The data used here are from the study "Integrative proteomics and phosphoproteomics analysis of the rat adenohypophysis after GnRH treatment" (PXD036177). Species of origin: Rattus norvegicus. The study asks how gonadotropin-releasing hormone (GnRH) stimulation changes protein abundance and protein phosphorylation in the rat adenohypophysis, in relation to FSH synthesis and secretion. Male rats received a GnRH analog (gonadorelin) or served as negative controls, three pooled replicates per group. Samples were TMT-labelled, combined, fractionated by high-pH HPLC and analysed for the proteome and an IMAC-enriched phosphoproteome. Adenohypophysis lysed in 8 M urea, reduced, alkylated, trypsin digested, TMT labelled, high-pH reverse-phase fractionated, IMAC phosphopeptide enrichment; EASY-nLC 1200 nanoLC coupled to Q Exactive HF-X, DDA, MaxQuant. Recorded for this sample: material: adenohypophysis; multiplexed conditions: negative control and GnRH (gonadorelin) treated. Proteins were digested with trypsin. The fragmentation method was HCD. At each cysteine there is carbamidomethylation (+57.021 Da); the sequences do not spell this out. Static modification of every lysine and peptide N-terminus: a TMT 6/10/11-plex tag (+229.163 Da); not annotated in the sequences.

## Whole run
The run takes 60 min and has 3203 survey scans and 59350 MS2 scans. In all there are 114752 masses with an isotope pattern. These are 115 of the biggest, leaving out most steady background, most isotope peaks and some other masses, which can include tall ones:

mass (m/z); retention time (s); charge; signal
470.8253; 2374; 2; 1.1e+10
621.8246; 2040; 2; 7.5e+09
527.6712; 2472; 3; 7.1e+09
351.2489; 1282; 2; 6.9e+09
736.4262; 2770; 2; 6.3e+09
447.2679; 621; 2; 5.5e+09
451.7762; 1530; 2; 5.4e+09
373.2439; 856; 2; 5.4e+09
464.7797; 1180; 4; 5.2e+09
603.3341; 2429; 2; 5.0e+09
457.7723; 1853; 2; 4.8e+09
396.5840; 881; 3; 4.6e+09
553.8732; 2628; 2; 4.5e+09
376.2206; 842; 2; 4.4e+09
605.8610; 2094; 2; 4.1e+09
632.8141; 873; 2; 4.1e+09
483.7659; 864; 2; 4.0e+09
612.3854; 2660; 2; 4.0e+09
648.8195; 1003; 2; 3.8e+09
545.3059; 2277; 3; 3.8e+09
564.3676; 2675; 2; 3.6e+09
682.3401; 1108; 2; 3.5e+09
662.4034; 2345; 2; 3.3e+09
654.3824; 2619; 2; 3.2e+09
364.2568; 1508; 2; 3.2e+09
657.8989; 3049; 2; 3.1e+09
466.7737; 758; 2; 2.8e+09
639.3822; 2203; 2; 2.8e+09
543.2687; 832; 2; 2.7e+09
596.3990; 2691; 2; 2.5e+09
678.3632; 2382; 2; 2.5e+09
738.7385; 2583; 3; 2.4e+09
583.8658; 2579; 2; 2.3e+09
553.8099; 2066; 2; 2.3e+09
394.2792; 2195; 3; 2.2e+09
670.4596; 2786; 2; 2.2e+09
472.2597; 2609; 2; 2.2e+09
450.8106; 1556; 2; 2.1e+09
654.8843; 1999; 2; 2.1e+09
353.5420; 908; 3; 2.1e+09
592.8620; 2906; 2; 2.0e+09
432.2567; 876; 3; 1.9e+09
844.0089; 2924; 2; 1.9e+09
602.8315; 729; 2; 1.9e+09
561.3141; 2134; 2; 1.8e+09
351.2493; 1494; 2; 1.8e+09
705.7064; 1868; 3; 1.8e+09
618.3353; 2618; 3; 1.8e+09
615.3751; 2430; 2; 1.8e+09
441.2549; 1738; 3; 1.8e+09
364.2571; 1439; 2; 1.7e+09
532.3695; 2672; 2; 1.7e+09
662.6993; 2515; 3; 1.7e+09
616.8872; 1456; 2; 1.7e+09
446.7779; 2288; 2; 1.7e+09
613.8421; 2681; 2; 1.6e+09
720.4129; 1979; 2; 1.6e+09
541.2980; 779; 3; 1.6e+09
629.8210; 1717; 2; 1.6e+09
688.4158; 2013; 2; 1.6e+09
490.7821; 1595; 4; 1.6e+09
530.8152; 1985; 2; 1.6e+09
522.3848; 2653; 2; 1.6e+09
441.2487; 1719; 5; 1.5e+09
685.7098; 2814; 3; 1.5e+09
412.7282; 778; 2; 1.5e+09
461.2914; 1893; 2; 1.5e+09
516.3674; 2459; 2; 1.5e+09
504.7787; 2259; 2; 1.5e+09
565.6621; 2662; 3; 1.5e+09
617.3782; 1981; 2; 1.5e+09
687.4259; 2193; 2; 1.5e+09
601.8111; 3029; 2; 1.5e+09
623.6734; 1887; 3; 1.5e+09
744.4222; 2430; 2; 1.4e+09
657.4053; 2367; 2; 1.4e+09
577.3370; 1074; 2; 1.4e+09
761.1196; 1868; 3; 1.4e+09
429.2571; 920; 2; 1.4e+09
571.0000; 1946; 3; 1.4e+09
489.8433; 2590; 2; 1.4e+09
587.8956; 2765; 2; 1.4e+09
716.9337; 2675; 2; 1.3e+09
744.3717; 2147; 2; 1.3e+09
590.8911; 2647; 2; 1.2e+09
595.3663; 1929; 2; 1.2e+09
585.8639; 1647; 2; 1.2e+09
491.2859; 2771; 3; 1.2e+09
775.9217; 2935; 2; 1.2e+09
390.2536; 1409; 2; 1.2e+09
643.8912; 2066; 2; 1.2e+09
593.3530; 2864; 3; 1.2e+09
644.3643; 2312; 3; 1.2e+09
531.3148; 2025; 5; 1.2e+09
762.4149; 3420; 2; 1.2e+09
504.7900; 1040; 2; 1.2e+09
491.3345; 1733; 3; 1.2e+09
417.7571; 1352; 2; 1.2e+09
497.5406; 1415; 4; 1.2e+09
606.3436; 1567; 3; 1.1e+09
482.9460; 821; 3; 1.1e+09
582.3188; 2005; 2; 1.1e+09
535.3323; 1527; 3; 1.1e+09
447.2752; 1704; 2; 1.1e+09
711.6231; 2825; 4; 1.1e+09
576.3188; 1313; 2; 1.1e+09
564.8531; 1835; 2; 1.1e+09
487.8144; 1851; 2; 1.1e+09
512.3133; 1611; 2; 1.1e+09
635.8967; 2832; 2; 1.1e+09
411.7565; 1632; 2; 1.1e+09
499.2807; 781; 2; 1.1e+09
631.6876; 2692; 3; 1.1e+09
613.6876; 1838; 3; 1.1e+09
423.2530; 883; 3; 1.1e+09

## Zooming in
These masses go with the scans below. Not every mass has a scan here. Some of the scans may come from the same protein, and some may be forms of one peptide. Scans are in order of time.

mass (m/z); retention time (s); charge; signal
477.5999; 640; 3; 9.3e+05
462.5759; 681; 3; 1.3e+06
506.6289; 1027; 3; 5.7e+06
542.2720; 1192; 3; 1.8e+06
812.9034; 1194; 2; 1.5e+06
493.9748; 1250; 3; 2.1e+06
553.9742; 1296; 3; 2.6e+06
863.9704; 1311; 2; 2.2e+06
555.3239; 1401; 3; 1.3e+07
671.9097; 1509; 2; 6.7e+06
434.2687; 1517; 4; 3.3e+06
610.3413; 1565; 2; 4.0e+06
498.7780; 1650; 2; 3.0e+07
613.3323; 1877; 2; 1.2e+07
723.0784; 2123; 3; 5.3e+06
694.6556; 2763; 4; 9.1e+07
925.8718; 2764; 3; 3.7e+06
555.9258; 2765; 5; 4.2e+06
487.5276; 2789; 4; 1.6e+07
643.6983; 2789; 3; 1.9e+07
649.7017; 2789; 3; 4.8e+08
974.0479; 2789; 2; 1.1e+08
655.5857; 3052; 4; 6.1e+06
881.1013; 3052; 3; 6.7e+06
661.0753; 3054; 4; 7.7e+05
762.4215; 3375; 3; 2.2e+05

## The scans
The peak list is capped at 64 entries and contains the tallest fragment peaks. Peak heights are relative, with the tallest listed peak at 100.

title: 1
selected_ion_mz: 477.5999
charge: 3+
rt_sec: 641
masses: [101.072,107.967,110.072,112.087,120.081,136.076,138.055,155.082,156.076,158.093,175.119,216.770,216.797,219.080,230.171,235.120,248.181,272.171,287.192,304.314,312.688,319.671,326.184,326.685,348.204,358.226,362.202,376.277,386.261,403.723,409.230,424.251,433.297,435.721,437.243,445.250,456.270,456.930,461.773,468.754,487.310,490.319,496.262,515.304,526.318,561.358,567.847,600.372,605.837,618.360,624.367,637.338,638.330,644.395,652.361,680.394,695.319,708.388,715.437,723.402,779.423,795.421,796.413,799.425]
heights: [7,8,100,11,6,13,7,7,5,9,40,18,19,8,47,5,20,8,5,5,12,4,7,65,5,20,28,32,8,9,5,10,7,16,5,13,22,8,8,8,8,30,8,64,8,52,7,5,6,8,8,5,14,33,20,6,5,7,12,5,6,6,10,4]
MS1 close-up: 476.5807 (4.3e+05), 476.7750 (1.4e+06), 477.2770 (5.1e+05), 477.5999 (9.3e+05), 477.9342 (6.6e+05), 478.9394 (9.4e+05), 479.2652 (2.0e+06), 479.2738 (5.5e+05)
Proposed sequence: GVEHAM(+15.99)ANK
Certainty: confident
Competing matches: -
Fragment annotation: 110.072 -> Imm-H, 219.080 -> internal-AM(+15.99), 230.171 -> whole tag, 287.192 -> b1+, 326.685 -> b4++, 362.202 -> b5++, 376.277 -> y1+, 386.261 -> b2+, 435.721 -> b6++, 456.270 -> parent-CH4SO+++, 487.310 -> a3+, 490.319 -> y2+, 515.304 -> b3+, 561.358 -> y3+, 624.367 -> a4+, 644.395 -> y4-CH4SO+, 652.361 -> b4+, 708.388 -> y4+, 723.402 -> b5+, 779.423 -> y5+

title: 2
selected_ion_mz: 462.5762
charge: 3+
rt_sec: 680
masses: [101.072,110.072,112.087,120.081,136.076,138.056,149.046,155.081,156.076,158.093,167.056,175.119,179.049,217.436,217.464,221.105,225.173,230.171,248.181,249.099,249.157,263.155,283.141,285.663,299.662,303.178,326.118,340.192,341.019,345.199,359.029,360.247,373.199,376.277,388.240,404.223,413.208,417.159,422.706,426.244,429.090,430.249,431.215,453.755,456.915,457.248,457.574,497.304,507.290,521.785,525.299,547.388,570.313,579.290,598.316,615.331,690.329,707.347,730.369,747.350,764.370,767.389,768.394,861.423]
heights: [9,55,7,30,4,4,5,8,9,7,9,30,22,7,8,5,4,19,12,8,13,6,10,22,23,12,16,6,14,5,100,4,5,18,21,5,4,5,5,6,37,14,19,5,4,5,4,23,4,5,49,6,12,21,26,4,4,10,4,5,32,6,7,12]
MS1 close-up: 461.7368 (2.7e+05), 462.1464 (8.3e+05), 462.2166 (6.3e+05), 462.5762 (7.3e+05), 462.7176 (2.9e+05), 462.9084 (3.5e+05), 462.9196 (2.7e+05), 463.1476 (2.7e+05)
Proposed sequence: GTHPGQFEGAR
Certainty: confident
Competing matches: -
Fragment annotation: 101.072 -> Imm-Q, 110.072 -> Imm-H, 112.087 -> Imm-R-NH3, 120.081 -> Imm-F, 155.081 -> internal-PG, 158.093 -> y1-NH3+, 175.119 -> y1+, 230.171 -> whole tag, 263.155 -> b3++, 283.141 -> internal-PGQ, 303.178 -> y3+, 340.192 -> b5++, 360.247 -> a2+, 388.240 -> b2+, 404.223 -> b6++, 422.706 -> y8-NH3++, 431.215 -> y8++, 497.304 -> a3+, 507.290 -> b3-H2O+, 525.299 -> b3+, 579.290 -> y5+, 690.329 -> y6-NH3+, 707.347 -> y6+, 747.350 -> y7-NH3+, 764.370 -> y7+, 861.423 -> y8+

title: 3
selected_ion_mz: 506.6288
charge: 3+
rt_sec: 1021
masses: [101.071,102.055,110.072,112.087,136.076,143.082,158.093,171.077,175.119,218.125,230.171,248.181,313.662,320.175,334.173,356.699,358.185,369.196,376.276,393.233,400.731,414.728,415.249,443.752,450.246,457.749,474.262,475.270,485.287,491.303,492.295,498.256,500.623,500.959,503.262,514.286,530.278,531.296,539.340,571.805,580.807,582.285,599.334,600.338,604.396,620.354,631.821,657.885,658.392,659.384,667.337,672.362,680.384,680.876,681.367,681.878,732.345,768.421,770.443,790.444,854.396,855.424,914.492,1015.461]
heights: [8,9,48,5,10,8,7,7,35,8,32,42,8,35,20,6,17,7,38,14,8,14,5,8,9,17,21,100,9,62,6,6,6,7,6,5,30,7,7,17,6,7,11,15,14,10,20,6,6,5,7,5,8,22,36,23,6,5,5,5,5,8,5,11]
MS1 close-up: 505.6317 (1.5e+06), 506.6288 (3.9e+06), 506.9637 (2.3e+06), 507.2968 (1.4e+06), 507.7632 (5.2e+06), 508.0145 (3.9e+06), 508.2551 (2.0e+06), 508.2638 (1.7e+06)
Proposed sequence: RPSSAGELDK
Certainty: leaning
Competing matches: -
Fragment annotation: 102.055 -> Imm-E, 112.087 -> Imm-R-NH3, 230.171 -> whole tag, 376.276 -> y1+, 457.749 -> b7++, 491.303 -> y2+, 500.623 -> parent-H2O+++, 500.959 -> parent-H2O+++ M+1, 514.286 -> b8++, 571.805 -> b9++, 768.421 -> b6-NH3+, 790.444 -> y5+, 914.492 -> b7+

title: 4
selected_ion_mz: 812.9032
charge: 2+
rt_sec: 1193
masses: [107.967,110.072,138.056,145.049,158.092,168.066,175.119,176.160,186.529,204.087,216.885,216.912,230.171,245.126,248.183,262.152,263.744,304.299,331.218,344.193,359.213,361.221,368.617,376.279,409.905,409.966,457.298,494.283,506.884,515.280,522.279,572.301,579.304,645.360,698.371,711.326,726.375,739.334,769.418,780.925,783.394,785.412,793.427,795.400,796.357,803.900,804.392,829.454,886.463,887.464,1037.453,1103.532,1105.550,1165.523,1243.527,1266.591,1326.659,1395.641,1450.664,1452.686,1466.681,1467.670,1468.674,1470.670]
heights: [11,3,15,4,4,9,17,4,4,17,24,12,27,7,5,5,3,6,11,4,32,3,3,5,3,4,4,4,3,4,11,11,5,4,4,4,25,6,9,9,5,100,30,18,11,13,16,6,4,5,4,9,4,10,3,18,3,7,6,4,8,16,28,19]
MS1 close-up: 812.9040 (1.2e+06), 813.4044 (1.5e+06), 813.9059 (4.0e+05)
Proposed sequence: EYGCGPSGQVVSR
Certainty: confident
Competing matches: -
Fragment annotation: 158.092 -> y1-NH3+, 175.119 -> y1+, 230.171 -> whole tag, 245.126 -> y2-NH3+, 262.152 -> y2+, 331.218 -> a1+, 344.193 -> y3-NH3+, 359.213 -> b1+, 361.221 -> y3+, 494.283 -> a2+, 522.279 -> b2+, 579.304 -> b3+, 645.360 -> y6+, 739.334 -> b4+, 796.357 -> b5+, 803.900 -> parent-H2O++, 804.392 -> parent-NH3++, 829.454 -> y8+, 886.463 -> y9+, 1037.453 -> b8+, 1103.532 -> y11+, 1165.523 -> b9+, 1266.591 -> y12+, 1450.664 -> b12+

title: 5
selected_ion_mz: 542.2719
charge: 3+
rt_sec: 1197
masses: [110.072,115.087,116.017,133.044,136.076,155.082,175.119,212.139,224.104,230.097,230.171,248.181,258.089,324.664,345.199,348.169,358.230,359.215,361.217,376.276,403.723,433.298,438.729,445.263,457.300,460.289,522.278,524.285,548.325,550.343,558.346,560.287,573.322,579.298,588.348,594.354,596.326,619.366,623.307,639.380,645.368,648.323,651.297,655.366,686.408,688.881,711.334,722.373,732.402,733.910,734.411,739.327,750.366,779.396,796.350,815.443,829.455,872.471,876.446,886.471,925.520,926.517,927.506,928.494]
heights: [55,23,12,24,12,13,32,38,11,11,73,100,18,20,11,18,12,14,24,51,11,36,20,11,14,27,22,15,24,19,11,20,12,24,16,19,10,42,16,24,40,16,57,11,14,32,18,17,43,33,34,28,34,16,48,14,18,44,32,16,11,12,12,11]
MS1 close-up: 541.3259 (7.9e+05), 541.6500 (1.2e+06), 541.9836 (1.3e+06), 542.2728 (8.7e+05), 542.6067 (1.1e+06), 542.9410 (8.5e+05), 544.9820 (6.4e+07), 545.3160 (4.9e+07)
The same neutral mass as scan 4, in a different charge state and at about the same time. Shared peaks include scan 4's b3+, b4+, b5+, y1+, y3+, y6+, y8+ and y9+.
Proposed sequence: EYGCGPSGQVVSR
Certainty: confident
Competing matches: -
Fragment annotation: 133.044 -> Imm-C(cam), 136.076 -> Imm-Y, 175.119 -> y1+, 230.171 -> whole tag, 359.215 -> b1+, 361.217 -> y3+, 460.289 -> y4+, 522.278 -> b2+, 579.298 -> b3+, 588.348 -> y5+, 645.368 -> y6+, 711.334 -> a4+, 732.402 -> y7+, 739.327 -> b4+, 796.350 -> b5+, 829.455 -> y8+, 886.471 -> y9+

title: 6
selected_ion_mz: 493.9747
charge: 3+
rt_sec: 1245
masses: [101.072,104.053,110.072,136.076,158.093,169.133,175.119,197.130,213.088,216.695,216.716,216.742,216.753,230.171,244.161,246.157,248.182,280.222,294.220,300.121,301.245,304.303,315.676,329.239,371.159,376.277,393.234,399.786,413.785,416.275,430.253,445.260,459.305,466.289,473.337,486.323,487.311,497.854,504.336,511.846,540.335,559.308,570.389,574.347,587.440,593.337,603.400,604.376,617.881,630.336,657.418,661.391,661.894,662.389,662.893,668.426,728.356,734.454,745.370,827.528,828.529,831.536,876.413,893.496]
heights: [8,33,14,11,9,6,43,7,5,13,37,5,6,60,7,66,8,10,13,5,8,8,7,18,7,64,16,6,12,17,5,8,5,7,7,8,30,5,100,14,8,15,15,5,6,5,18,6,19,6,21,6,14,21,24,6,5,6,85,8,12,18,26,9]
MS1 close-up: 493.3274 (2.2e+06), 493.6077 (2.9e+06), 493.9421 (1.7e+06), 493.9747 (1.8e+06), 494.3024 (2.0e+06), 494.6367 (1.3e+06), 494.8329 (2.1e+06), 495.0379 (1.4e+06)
Proposed sequence: KPAAPVPDAR
Certainty: confident
Competing matches: -
Fragment annotation: 158.093 -> y1-NH3+, 175.119 -> y1+, 230.171 -> whole tag, 246.157 -> y2+, 294.220 -> b1++, 413.785 -> b4++, 511.846 -> b6++, 587.440 -> b1+, 617.881 -> b8++, 893.496 -> y9+
Probable second peptide in the scan: SQNADMVQK, charge 3, m/z 493.61; its peaks: 376.277 -> y1+, 504.336 -> y2+, 559.308 -> b3+, 734.454 -> y4+, 745.370 -> b5+, 876.413 -> b6+

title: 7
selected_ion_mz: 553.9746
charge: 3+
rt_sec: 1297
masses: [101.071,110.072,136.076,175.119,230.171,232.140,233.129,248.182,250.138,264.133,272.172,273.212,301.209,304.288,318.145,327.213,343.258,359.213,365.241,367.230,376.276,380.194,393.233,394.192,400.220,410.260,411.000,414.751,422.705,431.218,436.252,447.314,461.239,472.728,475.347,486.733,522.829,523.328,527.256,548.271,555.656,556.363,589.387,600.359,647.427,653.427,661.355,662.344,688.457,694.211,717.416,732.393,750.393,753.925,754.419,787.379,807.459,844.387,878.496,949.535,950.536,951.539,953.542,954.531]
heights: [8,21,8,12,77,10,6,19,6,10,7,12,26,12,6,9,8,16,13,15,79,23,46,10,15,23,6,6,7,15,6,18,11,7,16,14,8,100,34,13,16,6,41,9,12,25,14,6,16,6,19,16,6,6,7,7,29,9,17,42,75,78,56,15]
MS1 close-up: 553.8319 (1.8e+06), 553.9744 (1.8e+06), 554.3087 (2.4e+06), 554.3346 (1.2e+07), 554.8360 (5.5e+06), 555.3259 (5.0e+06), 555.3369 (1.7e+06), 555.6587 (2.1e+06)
Proposed sequence: HCPYGQVNVK
Certainty: confident
Competing matches: -
Fragment annotation: 101.071 -> Imm-Q, 110.072 -> Imm-H, 136.076 -> Imm-Y, 230.171 -> whole tag, 264.133 -> b2++, 318.145 -> internal-PYG, 367.230 -> b1+, 376.276 -> y1+, 394.192 -> b4++, 422.705 -> b5++, 475.347 -> y2+, 486.733 -> b6++, 527.256 -> b2+, 589.387 -> y3+, 688.457 -> y4+, 787.379 -> b4+, 844.387 -> b5+

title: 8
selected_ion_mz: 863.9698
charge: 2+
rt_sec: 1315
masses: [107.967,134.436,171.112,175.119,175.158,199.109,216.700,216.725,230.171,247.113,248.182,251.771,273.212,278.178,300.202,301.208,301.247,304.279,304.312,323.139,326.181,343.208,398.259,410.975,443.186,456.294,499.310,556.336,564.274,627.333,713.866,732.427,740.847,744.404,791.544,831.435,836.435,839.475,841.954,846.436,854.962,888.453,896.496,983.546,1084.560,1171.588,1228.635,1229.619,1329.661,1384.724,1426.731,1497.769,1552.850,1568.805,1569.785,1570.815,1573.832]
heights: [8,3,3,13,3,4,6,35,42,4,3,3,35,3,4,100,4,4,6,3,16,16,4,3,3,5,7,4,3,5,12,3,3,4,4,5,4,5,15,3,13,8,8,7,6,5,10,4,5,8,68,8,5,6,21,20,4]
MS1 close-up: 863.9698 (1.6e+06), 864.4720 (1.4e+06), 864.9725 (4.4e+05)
Proposed sequence: APTGSTSGPQGTLPAR
Certainty: confident
Competing matches: -
Fragment annotation: 171.112 -> internal-PT-CO, 175.119 -> y1+, 199.109 -> internal-PT, 230.171 -> whole tag, 273.212 -> a1+, 301.208 -> b1+, 326.181 -> y3-NH3+, 343.208 -> y3+, 398.259 -> b2+, 456.294 -> y4+, 499.310 -> b3+, 556.336 -> b4+, 713.866 -> y15++, 744.404 -> b6+, 831.435 -> b7+, 839.475 -> y8+, 854.962 -> parent-H2O++, 888.453 -> b8+, 896.496 -> y9+, 983.546 -> y10+, 1084.560 -> y11+, 1171.588 -> y12+, 1228.635 -> y13+, 1329.661 -> y14+, 1384.724 -> b13+, 1426.731 -> y15+

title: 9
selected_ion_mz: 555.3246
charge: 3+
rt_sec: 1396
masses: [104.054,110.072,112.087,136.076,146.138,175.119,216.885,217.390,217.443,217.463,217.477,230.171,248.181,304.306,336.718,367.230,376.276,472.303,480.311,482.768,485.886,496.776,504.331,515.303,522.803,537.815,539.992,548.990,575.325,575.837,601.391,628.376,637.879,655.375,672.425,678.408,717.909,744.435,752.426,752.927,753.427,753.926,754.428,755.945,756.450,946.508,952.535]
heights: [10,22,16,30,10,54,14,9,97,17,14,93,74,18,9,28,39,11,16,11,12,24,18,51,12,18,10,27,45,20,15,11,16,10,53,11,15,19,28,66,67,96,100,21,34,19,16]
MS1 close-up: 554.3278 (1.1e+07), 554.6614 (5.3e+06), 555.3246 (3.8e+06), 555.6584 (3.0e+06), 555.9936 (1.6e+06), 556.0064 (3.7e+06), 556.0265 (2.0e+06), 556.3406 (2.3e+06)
Proposed sequence: GIDASYRPAQK
Certainty: tentative
Competing matches: -
Fragment annotation: 112.087 -> Imm-R-NH3, 136.076 -> Imm-Y, 230.171 -> whole tag, 336.718 -> y4++, 376.276 -> y1+, 496.776 -> b7++, 504.331 -> y2+, 515.303 -> b3+, 575.325 -> y8++, 672.425 -> y4+

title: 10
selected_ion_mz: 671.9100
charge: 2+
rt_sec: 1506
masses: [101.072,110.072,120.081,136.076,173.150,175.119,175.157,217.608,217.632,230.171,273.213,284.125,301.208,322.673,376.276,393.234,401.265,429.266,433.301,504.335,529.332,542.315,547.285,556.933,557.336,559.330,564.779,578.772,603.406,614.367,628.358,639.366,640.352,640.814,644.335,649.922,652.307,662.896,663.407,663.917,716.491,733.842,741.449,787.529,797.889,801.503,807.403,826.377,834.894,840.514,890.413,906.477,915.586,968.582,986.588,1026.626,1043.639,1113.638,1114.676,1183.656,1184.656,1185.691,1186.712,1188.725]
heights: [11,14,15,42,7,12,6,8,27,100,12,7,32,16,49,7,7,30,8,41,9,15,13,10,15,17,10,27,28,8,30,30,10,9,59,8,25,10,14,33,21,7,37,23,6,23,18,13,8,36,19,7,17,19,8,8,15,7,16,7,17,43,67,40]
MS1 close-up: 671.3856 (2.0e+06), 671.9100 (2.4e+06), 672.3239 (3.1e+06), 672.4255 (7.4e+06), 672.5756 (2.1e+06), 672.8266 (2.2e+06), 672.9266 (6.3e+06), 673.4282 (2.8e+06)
Proposed sequence: SGPAPGTLGK
Certainty: fairly confident
Competing matches: -
Fragment annotation: 230.171 -> whole tag, 376.276 -> y1+, 433.301 -> y2+, 542.315 -> b4+, 639.366 -> b5+, 662.896 -> parent-H2O++, 801.503 -> y6+, 1026.626 -> y9+
Probable second peptide in the scan: AQQALVQK, charge 2, m/z 672.43; its peaks: 429.266 -> b2+, 504.335 -> y2+, 603.406 -> y3+, 628.358 -> b4+, 716.491 -> y4+, 741.449 -> b5+, 787.529 -> y5+, 840.514 -> b6+, 915.586 -> y6+, 1043.639 -> y7+

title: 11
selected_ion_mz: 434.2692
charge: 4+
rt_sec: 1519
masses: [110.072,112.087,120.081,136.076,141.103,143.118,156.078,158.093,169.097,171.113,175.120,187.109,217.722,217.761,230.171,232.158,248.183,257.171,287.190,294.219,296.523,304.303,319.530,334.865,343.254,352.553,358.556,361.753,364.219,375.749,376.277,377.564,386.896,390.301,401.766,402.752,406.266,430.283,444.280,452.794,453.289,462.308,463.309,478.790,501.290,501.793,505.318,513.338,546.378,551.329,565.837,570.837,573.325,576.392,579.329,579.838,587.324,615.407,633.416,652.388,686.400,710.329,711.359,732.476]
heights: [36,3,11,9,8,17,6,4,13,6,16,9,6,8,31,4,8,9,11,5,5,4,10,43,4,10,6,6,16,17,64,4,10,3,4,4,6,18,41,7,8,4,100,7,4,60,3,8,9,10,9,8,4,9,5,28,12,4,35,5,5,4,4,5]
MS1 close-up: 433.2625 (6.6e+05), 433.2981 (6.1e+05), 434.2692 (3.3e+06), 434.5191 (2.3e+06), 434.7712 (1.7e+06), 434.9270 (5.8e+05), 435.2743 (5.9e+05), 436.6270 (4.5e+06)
Proposed sequence: KYHN(+0.98)VGLSK
Certainty: confident
Competing matches: -
Fragment annotation: 110.072 -> Imm-H, 136.076 -> Imm-Y, 143.118 -> internal-GL-CO, 171.113 -> internal-GL, 230.171 -> whole tag, 232.158 -> y2++, 294.219 -> b1++, 296.523 -> b3+++, 334.865 -> b4+++, 375.749 -> b2++, 376.277 -> y1+, 386.896 -> b6+++, 444.280 -> b3++, 463.309 -> y2+, 501.793 -> b4++, 551.329 -> b5++, 570.837 -> b6-H2O++, 576.392 -> y3+, 579.838 -> b6++, 615.407 -> y4-H2O+, 633.416 -> y4+, 732.476 -> y5+

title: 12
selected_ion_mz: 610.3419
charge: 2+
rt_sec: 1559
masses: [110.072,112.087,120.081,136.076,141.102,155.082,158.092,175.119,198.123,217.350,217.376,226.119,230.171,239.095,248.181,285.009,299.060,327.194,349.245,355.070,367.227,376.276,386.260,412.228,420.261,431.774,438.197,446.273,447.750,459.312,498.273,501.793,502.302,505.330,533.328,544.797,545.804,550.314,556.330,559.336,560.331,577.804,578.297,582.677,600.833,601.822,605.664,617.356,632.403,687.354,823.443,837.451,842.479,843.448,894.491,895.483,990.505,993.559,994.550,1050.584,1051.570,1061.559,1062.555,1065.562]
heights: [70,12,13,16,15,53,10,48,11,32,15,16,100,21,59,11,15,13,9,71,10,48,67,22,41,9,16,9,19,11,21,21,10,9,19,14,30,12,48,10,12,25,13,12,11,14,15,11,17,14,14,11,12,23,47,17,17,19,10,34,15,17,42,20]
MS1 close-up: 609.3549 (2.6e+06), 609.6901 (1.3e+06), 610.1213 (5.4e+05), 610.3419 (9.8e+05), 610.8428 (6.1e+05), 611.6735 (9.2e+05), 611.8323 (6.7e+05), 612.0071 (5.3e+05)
Proposed sequence: FGVVANNNR
Certainty: fairly confident
Competing matches: -
Fragment annotation: 112.087 -> Imm-R-NH3, 120.081 -> Imm-F, 158.092 -> y1-NH3+, 175.119 -> y1+, 230.171 -> whole tag, 349.245 -> a1+, 505.330 -> a3+, 533.328 -> b3+, 601.822 -> parent-NH3++, 632.403 -> b4+, 687.354 -> y6+, 843.448 -> y8+

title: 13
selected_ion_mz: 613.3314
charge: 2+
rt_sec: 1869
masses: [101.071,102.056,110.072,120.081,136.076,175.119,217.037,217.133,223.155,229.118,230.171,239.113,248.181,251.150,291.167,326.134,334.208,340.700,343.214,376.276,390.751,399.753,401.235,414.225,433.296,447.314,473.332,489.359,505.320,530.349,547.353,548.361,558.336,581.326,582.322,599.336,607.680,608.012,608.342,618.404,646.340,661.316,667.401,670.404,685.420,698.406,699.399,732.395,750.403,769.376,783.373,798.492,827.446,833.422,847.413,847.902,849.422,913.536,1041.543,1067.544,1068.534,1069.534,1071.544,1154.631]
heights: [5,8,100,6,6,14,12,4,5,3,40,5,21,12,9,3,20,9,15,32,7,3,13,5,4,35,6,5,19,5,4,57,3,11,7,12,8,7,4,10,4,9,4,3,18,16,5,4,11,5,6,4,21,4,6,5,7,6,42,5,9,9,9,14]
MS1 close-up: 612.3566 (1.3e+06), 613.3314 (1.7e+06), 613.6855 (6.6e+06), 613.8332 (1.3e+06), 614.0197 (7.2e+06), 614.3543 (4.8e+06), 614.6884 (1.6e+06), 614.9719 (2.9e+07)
Proposed sequence: FTGSQPFGR
Certainty: fairly confident
Competing matches: -
Fragment annotation: 101.071 -> Imm-Q, 120.081 -> Imm-F, 175.119 -> y1+, 230.171 -> whole tag, 732.395 -> b5-H2O+, 750.403 -> b5+, 849.422 -> y8+
Probable second peptide in the scan: GNPTVEVDLHTAK, charge 3, m/z 613.69; its peaks: 376.276 -> y1+, 401.235 -> b2+, 447.314 -> y2+, 548.361 -> y3+, 599.336 -> b4+, 685.420 -> y4+, 698.406 -> b5+, 827.446 -> b6+, 913.536 -> y6+, 1041.543 -> b8+, 1154.631 -> b9+

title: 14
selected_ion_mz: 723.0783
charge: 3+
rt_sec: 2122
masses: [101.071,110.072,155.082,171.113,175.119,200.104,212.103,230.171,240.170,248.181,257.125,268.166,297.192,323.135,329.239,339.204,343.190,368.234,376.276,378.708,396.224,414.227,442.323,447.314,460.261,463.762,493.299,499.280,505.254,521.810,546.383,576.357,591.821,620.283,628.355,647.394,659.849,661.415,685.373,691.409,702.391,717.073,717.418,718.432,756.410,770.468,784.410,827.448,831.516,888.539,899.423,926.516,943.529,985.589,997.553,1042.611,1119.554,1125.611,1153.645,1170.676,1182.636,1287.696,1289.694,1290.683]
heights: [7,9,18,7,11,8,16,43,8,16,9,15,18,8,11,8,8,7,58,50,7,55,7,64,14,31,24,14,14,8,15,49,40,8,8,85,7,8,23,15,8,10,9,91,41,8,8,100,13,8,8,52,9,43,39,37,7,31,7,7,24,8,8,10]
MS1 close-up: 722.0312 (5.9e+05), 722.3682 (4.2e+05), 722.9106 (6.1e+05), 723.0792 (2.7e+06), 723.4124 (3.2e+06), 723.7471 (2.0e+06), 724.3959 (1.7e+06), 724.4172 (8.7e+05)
Proposed sequence: ETPAGAAVAQGPGLAAEAK
Certainty: confident
Competing matches: -
Fragment annotation: 101.071 -> Imm-Q, 155.082 -> internal-GP, 171.113 -> internal-AV, 200.104 -> internal-AQ, 212.103 -> internal-GPG, 230.171 -> whole tag, 257.125 -> internal-AQG, 268.166 -> internal-PGL, 339.204 -> internal-PGLA, 376.276 -> y1+, 447.314 -> y2+, 460.261 -> b2+, 493.299 -> y8++, 521.810 -> y9++, 576.357 -> y3+, 628.355 -> b4+, 647.394 -> y4+, 685.373 -> b5+, 717.073 -> parent-H2O+++, 718.432 -> y5+, 756.410 -> b6+, 827.448 -> b7+, 831.516 -> y6+, 888.539 -> y7+, 926.516 -> b8+, 985.589 -> y8+, 997.553 -> b9+, 1042.611 -> y9+, 1125.611 -> b10+, 1153.645 -> y10-NH3+, 1170.676 -> y10+, 1182.636 -> b11+

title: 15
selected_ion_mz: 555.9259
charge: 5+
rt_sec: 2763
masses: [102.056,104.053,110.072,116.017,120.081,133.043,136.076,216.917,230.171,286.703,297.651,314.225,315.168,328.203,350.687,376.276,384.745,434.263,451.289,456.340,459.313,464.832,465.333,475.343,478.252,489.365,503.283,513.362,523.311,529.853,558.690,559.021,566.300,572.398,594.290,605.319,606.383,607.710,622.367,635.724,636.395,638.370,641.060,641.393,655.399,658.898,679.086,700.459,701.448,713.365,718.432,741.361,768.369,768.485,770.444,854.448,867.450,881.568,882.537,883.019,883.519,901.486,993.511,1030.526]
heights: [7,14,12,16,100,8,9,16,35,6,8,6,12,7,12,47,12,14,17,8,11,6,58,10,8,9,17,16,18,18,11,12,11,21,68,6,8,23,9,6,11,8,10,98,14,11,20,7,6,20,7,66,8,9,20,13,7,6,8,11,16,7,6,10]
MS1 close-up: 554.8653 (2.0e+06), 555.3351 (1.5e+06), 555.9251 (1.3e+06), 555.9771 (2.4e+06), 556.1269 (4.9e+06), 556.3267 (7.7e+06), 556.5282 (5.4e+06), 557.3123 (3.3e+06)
Proposed sequence: GFCFITFKEEEPVKK
Certainty: confident
Competing matches: -
Fragment annotation: 102.056 -> Imm-E, 120.081 -> Imm-F, 133.043 -> Imm-C(cam), 230.171 -> whole tag, 376.276 -> y1+, 434.263 -> b2+, 465.333 -> y4++, 529.853 -> y5++, 558.690 -> y8+++, 559.021 -> y8+++ M+1, 566.300 -> a3+, 594.290 -> b3+, 606.383 -> internal-TFK, 607.710 -> y9+++, 641.393 -> y10+++, 658.898 -> y7++, 679.086 -> y11+++, 713.365 -> a4+, 741.361 -> b4+, 854.448 -> b5+

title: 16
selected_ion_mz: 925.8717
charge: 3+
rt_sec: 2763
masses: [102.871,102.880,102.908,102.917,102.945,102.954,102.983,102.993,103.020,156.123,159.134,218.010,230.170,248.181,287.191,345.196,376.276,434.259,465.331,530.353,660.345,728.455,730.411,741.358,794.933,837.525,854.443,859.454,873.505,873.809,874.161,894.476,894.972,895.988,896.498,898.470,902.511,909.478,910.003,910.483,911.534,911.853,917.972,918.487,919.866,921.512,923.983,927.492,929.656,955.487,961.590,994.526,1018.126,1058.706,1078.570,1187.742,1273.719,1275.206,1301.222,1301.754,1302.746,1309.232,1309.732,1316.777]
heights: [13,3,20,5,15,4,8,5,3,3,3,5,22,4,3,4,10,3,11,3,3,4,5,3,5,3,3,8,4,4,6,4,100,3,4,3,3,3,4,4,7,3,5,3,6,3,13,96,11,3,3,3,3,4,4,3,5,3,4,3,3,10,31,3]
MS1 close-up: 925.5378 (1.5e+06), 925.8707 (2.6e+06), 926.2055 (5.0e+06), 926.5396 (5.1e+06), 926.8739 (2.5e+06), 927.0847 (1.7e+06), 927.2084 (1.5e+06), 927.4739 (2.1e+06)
The same neutral mass as scan 15, at another charge and at about the same time. Recurring here: scan 15's b2+, b4+, b5+, y1+ and y4++.
Proposed sequence: GFCFITFKEEEPVKK
Certainty: confident
Competing matches: -
Fragment annotation: 230.170 -> whole tag, 287.191 -> b1+, 376.276 -> y1+, 434.259 -> b2+, 465.331 -> y4++, 730.411 -> b8++, 741.358 -> b4+, 794.933 -> b9++, 837.525 -> y8++, 854.443 -> b5+, 859.454 -> b10++, 919.866 -> parent-H2O+++, 923.983 -> b11++, 927.492 -> a6+, 929.656 -> y4+, 955.487 -> b6+, 961.590 -> y10++, 1018.126 -> y11++, 1058.706 -> y5+, 1187.742 -> y6+, 1316.777 -> y7+

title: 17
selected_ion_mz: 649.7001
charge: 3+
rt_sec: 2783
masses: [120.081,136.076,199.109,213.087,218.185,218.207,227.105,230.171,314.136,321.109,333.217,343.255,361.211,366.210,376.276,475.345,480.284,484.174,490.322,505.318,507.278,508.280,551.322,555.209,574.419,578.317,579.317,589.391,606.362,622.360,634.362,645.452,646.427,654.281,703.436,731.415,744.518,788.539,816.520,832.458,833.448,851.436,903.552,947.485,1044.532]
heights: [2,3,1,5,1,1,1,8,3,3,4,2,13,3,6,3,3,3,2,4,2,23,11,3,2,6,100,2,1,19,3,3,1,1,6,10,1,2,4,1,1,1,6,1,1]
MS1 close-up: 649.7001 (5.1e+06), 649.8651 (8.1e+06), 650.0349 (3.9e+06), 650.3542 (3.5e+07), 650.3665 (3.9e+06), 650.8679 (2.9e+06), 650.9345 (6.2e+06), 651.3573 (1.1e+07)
Proposed sequence: IFVGGLSPDTPEEK
Certainty: confident
Competing matches: -
Fragment annotation: 120.081 -> Imm-F, 230.171 -> whole tag, 343.255 -> b1+, 366.210 -> y4++, 376.276 -> y1+, 490.322 -> b2+, 505.318 -> y2+, 589.391 -> b3+, 634.362 -> y3+, 703.436 -> b5+, 731.415 -> y4+, 816.520 -> b6+, 832.458 -> y5+, 903.552 -> b7+, 947.485 -> y6+, 1044.532 -> y7+

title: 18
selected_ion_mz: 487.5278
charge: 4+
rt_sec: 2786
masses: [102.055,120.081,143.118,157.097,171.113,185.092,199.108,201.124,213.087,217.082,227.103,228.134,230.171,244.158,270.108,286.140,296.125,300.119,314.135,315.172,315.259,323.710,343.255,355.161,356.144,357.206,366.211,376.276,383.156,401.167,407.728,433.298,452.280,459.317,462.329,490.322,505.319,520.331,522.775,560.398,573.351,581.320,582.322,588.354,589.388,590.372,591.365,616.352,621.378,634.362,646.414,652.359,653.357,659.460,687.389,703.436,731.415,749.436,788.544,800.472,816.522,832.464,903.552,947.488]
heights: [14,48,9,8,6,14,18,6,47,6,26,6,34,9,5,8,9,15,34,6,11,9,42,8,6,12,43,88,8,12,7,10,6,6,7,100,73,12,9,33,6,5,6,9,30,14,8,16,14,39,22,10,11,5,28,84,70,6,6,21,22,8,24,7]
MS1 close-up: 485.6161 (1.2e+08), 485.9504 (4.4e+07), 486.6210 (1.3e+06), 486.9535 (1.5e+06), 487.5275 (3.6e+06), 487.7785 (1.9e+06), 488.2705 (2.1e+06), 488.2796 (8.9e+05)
The same neutral mass as scan 17, in a different charge state and at about the same time. Recurring here: scan 17's b7+, y1+, y2+, y3+, y4+, y4++, y5+ and y6+.
Proposed sequence: IFVGGLSPDTPEEK
Certainty: confident
Competing matches: -
Fragment annotation: 102.055 -> Imm-E, 120.081 -> Imm-F, 143.118 -> internal-GL-CO, 157.097 -> internal-VG, 171.113 -> internal-GL, 185.092 -> internal-SP, 199.108 -> internal-TP, 201.124 -> internal-LS, 213.087 -> internal-PD, 217.082 -> internal-DT, 227.103 -> internal-PE, 228.134 -> internal-GGL, 230.171 -> whole tag, 244.158 -> y2-H2O++, 296.125 -> internal-PDT-H2O, 300.119 -> internal-SPD, 314.135 -> internal-PDT, 315.259 -> a1+, 343.255 -> b1+, 356.144 -> internal-PEE, 357.206 -> y4-H2O++, 366.211 -> y4++, 376.276 -> y1+, 401.167 -> internal-SPDT, 407.728 -> y5-H2O++, 462.329 -> a2+, 490.322 -> b2+, 505.319 -> y2+, 522.775 -> y7++, 589.388 -> b3+, 616.352 -> y3-H2O+, 634.362 -> y3+, 646.414 -> b4+, 703.436 -> b5+, 731.415 -> y4+, 816.522 -> b6+, 832.464 -> y5+, 903.552 -> b7+, 947.488 -> y6+

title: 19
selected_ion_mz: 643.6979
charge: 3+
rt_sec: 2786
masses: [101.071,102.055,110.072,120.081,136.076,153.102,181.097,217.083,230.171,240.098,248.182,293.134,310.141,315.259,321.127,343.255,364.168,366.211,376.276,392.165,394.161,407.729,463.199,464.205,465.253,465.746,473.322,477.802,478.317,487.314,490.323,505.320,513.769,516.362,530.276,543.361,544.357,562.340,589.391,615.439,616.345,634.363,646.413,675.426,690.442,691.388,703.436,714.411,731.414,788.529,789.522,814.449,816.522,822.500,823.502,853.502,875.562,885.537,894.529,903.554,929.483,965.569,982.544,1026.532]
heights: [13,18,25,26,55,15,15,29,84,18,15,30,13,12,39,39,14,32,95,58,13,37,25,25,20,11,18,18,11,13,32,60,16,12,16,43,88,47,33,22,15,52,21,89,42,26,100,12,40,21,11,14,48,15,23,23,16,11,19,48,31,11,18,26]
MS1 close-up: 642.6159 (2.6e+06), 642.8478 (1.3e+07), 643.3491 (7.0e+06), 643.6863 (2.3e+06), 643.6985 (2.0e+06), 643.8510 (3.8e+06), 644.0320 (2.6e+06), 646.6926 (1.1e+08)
Compared with scan 17, this peptide measures about 18.01 Da lighter. Recurring here: that scan's b5+, b6+, b7+, y1+, y2+, y3+, y4+ and y4++. Moved by the same mass: scan 17's y5+ to 814.449, y6+ to 929.483, y7+ to 1026.532.
Proposed sequence: IFVGGLSPDT(-18.01)PEEK
Certainty: fairly confident
Competing matches: -
Fragment annotation: 102.055 -> Imm-E, 120.081 -> Imm-F, 153.102 -> internal-T(-18.01)P-CO, 181.097 -> internal-T(-18.01)P, 230.171 -> whole tag, 310.141 -> internal-T(-18.01)PE, 315.259 -> a1+, 343.255 -> b1+, 366.211 -> y4++, 376.276 -> y1+, 407.729 -> y5++, 490.323 -> b2+, 505.320 -> y2+, 513.769 -> y7++, 589.391 -> b3+, 616.345 -> y3-H2O+, 634.363 -> y3+, 646.413 -> b4+, 703.436 -> b5+, 731.414 -> y4+, 788.529 -> a6+, 814.449 -> y5+, 816.522 -> b6+, 875.562 -> a7+, 885.537 -> b7-H2O+, 903.554 -> b7+, 929.483 -> y6+, 1026.532 -> y7+

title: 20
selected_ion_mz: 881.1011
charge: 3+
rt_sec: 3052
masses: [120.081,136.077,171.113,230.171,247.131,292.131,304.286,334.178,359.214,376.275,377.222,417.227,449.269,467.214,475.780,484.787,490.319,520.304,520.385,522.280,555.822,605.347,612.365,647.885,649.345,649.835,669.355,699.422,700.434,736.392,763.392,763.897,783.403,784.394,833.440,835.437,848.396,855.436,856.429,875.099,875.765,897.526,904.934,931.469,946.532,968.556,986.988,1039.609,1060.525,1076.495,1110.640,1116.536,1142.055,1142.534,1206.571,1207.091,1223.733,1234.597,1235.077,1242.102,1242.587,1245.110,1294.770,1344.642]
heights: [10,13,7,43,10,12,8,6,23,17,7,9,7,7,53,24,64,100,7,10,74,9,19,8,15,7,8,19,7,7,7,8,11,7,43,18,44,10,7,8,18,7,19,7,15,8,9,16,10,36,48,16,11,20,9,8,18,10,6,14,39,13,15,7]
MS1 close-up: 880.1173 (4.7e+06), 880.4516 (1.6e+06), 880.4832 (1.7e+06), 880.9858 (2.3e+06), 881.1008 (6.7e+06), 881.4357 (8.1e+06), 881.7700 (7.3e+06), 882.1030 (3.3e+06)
Proposed sequence: EYFGGFGEVESIELPMDNK with a sodium ion in place of a proton (+21.982 Da); the site is not settled
Certainty: fairly confident
Competing matches: -
Fragment annotation: 120.081 -> Imm-F, 136.077 -> Imm-Y, 230.171 -> whole tag, 359.214 -> b1+, 376.275 -> y1+, 417.227 -> y5++, 490.319 -> y2+, 522.280 -> b2+, 605.347 -> y3+, 649.345 -> y9++, 669.355 -> b3+, 736.392 -> y4+, 763.392 -> y11++, 763.897 -> y11++ M+1, 783.403 -> b5+, 833.440 -> y5+, 856.429 -> y13++, 875.099 -> parent-H2O+++, 946.532 -> y6+, 986.988 -> y16++, 1060.525 -> y17++, 1116.536 -> b8+, 1142.055 -> y18++, 1344.642 -> b10+

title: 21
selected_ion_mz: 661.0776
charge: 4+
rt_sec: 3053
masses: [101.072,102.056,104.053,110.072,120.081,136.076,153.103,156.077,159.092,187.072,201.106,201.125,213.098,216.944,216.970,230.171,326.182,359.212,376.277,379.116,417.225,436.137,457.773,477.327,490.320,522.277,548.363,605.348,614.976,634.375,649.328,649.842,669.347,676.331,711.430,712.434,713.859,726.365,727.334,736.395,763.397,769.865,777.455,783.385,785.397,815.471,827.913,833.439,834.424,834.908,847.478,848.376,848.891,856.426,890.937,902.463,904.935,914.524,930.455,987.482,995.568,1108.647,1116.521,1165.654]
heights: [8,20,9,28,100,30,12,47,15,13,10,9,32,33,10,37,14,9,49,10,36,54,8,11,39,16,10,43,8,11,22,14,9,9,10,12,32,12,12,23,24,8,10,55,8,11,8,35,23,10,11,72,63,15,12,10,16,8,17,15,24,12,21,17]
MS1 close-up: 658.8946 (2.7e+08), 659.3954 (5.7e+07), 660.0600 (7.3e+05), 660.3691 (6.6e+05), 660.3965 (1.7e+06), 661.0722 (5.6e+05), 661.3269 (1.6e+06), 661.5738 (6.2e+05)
The same neutral mass as scan 20, in a different charge state and at about the same time. The peaks in common include scan 20's y1+, y2+, y3+, y4+, y5+, y5++, y11++ and y13++.
Proposed sequence: EYFGGFGEVESIELPMDNK, carrying a sodium ion in place of a proton (+21.982 Da) at an undetermined site
Certainty: fairly confident
Competing matches: -
Fragment annotation: 102.056 -> Imm-E, 104.053 -> Imm-M, 120.081 -> Imm-F, 136.076 -> Imm-Y, 187.072 -> internal-GE, 201.125 -> internal-SI, 230.171 -> whole tag, 359.212 -> b1+, 376.277 -> y1+, 417.225 -> y5++, 490.320 -> y2+, 522.277 -> b2+, 605.348 -> y3+, 669.347 -> b3+, 713.859 -> y10++, 726.365 -> b4+, 736.395 -> y4+, 763.397 -> y11++, 783.385 -> b5+, 827.913 -> y12++, 833.439 -> y5+, 856.426 -> y13++, 902.463 -> a6+, 930.455 -> b6+, 987.482 -> b7+, 1116.521 -> b8+

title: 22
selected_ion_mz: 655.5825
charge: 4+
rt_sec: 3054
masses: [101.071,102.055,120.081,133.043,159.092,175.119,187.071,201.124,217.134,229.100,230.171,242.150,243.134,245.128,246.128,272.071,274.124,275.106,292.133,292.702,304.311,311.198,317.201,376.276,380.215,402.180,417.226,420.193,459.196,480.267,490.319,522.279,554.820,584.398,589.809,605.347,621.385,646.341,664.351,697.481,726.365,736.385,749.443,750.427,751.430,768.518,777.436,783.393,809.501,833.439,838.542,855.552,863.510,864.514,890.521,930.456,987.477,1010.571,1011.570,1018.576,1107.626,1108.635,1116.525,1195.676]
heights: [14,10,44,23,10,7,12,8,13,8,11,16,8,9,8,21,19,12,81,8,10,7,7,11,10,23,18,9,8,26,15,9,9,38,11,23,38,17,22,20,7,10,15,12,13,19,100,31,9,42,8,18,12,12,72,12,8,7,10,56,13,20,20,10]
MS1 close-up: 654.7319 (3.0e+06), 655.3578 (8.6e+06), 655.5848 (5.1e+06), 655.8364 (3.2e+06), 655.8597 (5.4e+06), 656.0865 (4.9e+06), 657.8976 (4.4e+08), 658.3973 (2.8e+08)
Compared with scan 21, this peptide measures about 21.98 Da lighter. The peaks in common include that scan's b7+, b8+, y1+, y2+, y3+, y4+, y5+ and y5++.
Proposed sequence: EYFGGFGEVESIELPMDNK
Certainty: confident
Competing matches: -
Fragment annotation: 102.055 -> Imm-E, 120.081 -> Imm-F, 230.171 -> whole tag, 376.276 -> y1+, 417.226 -> y5++, 490.319 -> y2+, 522.279 -> b2+, 605.347 -> y3+, 726.365 -> b4+, 736.385 -> y4+, 783.393 -> b5+, 833.439 -> y5+, 930.456 -> b6+, 987.477 -> b7+, 1116.525 -> b8+
Probable second peptide in the scan: LLQIASPFLEPHLVR, charge 3, m/z 654.73; its peaks: 175.119 -> y1+, 584.398 -> b3+, 621.385 -> y5+, 697.481 -> b4+, 750.427 -> y6+, 768.518 -> b5+, 855.552 -> b6+, 863.510 -> y7+, 1107.626 -> y9+

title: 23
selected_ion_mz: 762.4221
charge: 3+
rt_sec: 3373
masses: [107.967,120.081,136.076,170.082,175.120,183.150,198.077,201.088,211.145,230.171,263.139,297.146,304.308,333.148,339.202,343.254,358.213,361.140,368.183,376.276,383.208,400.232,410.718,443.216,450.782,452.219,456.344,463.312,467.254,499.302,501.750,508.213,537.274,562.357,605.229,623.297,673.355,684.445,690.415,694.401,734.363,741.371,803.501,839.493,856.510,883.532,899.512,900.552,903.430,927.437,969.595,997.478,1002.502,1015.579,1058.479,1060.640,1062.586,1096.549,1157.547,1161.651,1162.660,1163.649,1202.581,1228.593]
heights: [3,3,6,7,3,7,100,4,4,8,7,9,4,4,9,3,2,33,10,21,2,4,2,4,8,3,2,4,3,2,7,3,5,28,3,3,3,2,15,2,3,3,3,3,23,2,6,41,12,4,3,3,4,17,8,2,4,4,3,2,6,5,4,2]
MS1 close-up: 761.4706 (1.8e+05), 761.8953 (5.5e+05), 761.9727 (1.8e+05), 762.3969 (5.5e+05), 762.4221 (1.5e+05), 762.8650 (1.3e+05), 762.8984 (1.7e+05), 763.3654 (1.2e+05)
Proposed sequence: EAGADTEVAELLPFLVPGAR isolated at M+1
Certainty: fairly confident
Competing matches: -
Fragment annotation: 120.081 -> Imm-F, 175.120 -> y1+, 230.171 -> whole tag, 383.208 -> y4-NH3+, 400.232 -> y4+, 499.302 -> y5+, 856.510 -> y8+, 903.430 -> b7+, 969.595 -> y9+, 1002.502 -> b8+, 1202.581 -> b10+

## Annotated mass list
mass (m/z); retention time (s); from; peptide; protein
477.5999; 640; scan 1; GVEHAM(+15.99)ANK; Thbs1
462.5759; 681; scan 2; GTHPGQFEGAR; Dido1
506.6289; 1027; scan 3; RPSSAGELDK (uncertain); Dido1, if the peptide is right
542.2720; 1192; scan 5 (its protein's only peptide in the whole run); EYGCGPSGQVVSR; Tspyl5 (rests on one peptide)
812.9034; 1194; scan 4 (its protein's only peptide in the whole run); EYGCGPSGQVVSR; Tspyl5 (rests on one peptide)
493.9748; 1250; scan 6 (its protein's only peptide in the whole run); KPAAPVPDAR; Utp20 (rests on one peptide)
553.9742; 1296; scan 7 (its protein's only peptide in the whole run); HCPYGQVNVK; C13h1orf53 (rests on one peptide)
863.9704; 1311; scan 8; APTGSTSGPQGTLPAR; Dido1
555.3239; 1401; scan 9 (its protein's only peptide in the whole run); GIDASYRPAQK (only a guess); Ints12, if the peptide is right (rests on one peptide)
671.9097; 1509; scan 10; SGPAPGTLGK; Dido1
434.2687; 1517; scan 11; KYHN(+0.98)VGLSK; Hnrnpd
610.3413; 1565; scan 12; FGVVANNNR; Dido1
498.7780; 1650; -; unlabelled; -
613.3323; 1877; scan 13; FTGSQPFGR; Thbs1
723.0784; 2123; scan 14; ETPAGAAVAQGPGLAAEAK; Dido1
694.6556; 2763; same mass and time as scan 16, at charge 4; GFCFITFKEEEPVKK; Hnrnpd
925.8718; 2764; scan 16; GFCFITFKEEEPVKK; Hnrnpd
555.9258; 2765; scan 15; GFCFITFKEEEPVKK; Hnrnpd
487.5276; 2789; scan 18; IFVGGLSPDTPEEK; Hnrnpd
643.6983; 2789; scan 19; IFVGGLSPDT(-18.01)PEEK; Hnrnpd
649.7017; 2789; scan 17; IFVGGLSPDTPEEK; Hnrnpd
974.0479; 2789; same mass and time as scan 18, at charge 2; IFVGGLSPDTPEEK; Hnrnpd
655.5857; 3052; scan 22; EYFGGFGEVESIELPMDNK; Hnrnpd
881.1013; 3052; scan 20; EYFGGFGEVESIELPMDNK with a sodium ion in place of a proton (+21.982 Da) (unlocalised); Hnrnpd
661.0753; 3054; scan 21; EYFGGFGEVESIELPMDNK + a sodium ion in place of a proton (+21.982 Da) (site open); Hnrnpd
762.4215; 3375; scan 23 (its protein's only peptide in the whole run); EAGADTEVAELLPFLVPGAR isolated at M+1; Hgh1 (rests on one peptide)

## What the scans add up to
- Scans 1 and 13: 2 peptides of Thrombospondin-1 (Thbs1, A0A0G2JV24). These scans cover residues 625-642 of its 1171 residues.
- Scans 2, 8, 10, 12 and 14: 5 peptides of Death-inducer obliterator 1 (Dido1, A0A8I5ZXE0). These scans cover residues 121-130, 1143-1151, 1577-1611 and 1952-1962 of its 2258 residues. Scan 3 may belong here too.
- Scans 11, 15, 16, 17, 18, 19, 20, 21 and 22: 4 peptides of Heterogeneous nuclear ribonucleoprotein D0 (Hnrnpd, Q9JJ54). These scans cover residues 182-195, 198-216, 222-236 and 241-249 of its 353 residues.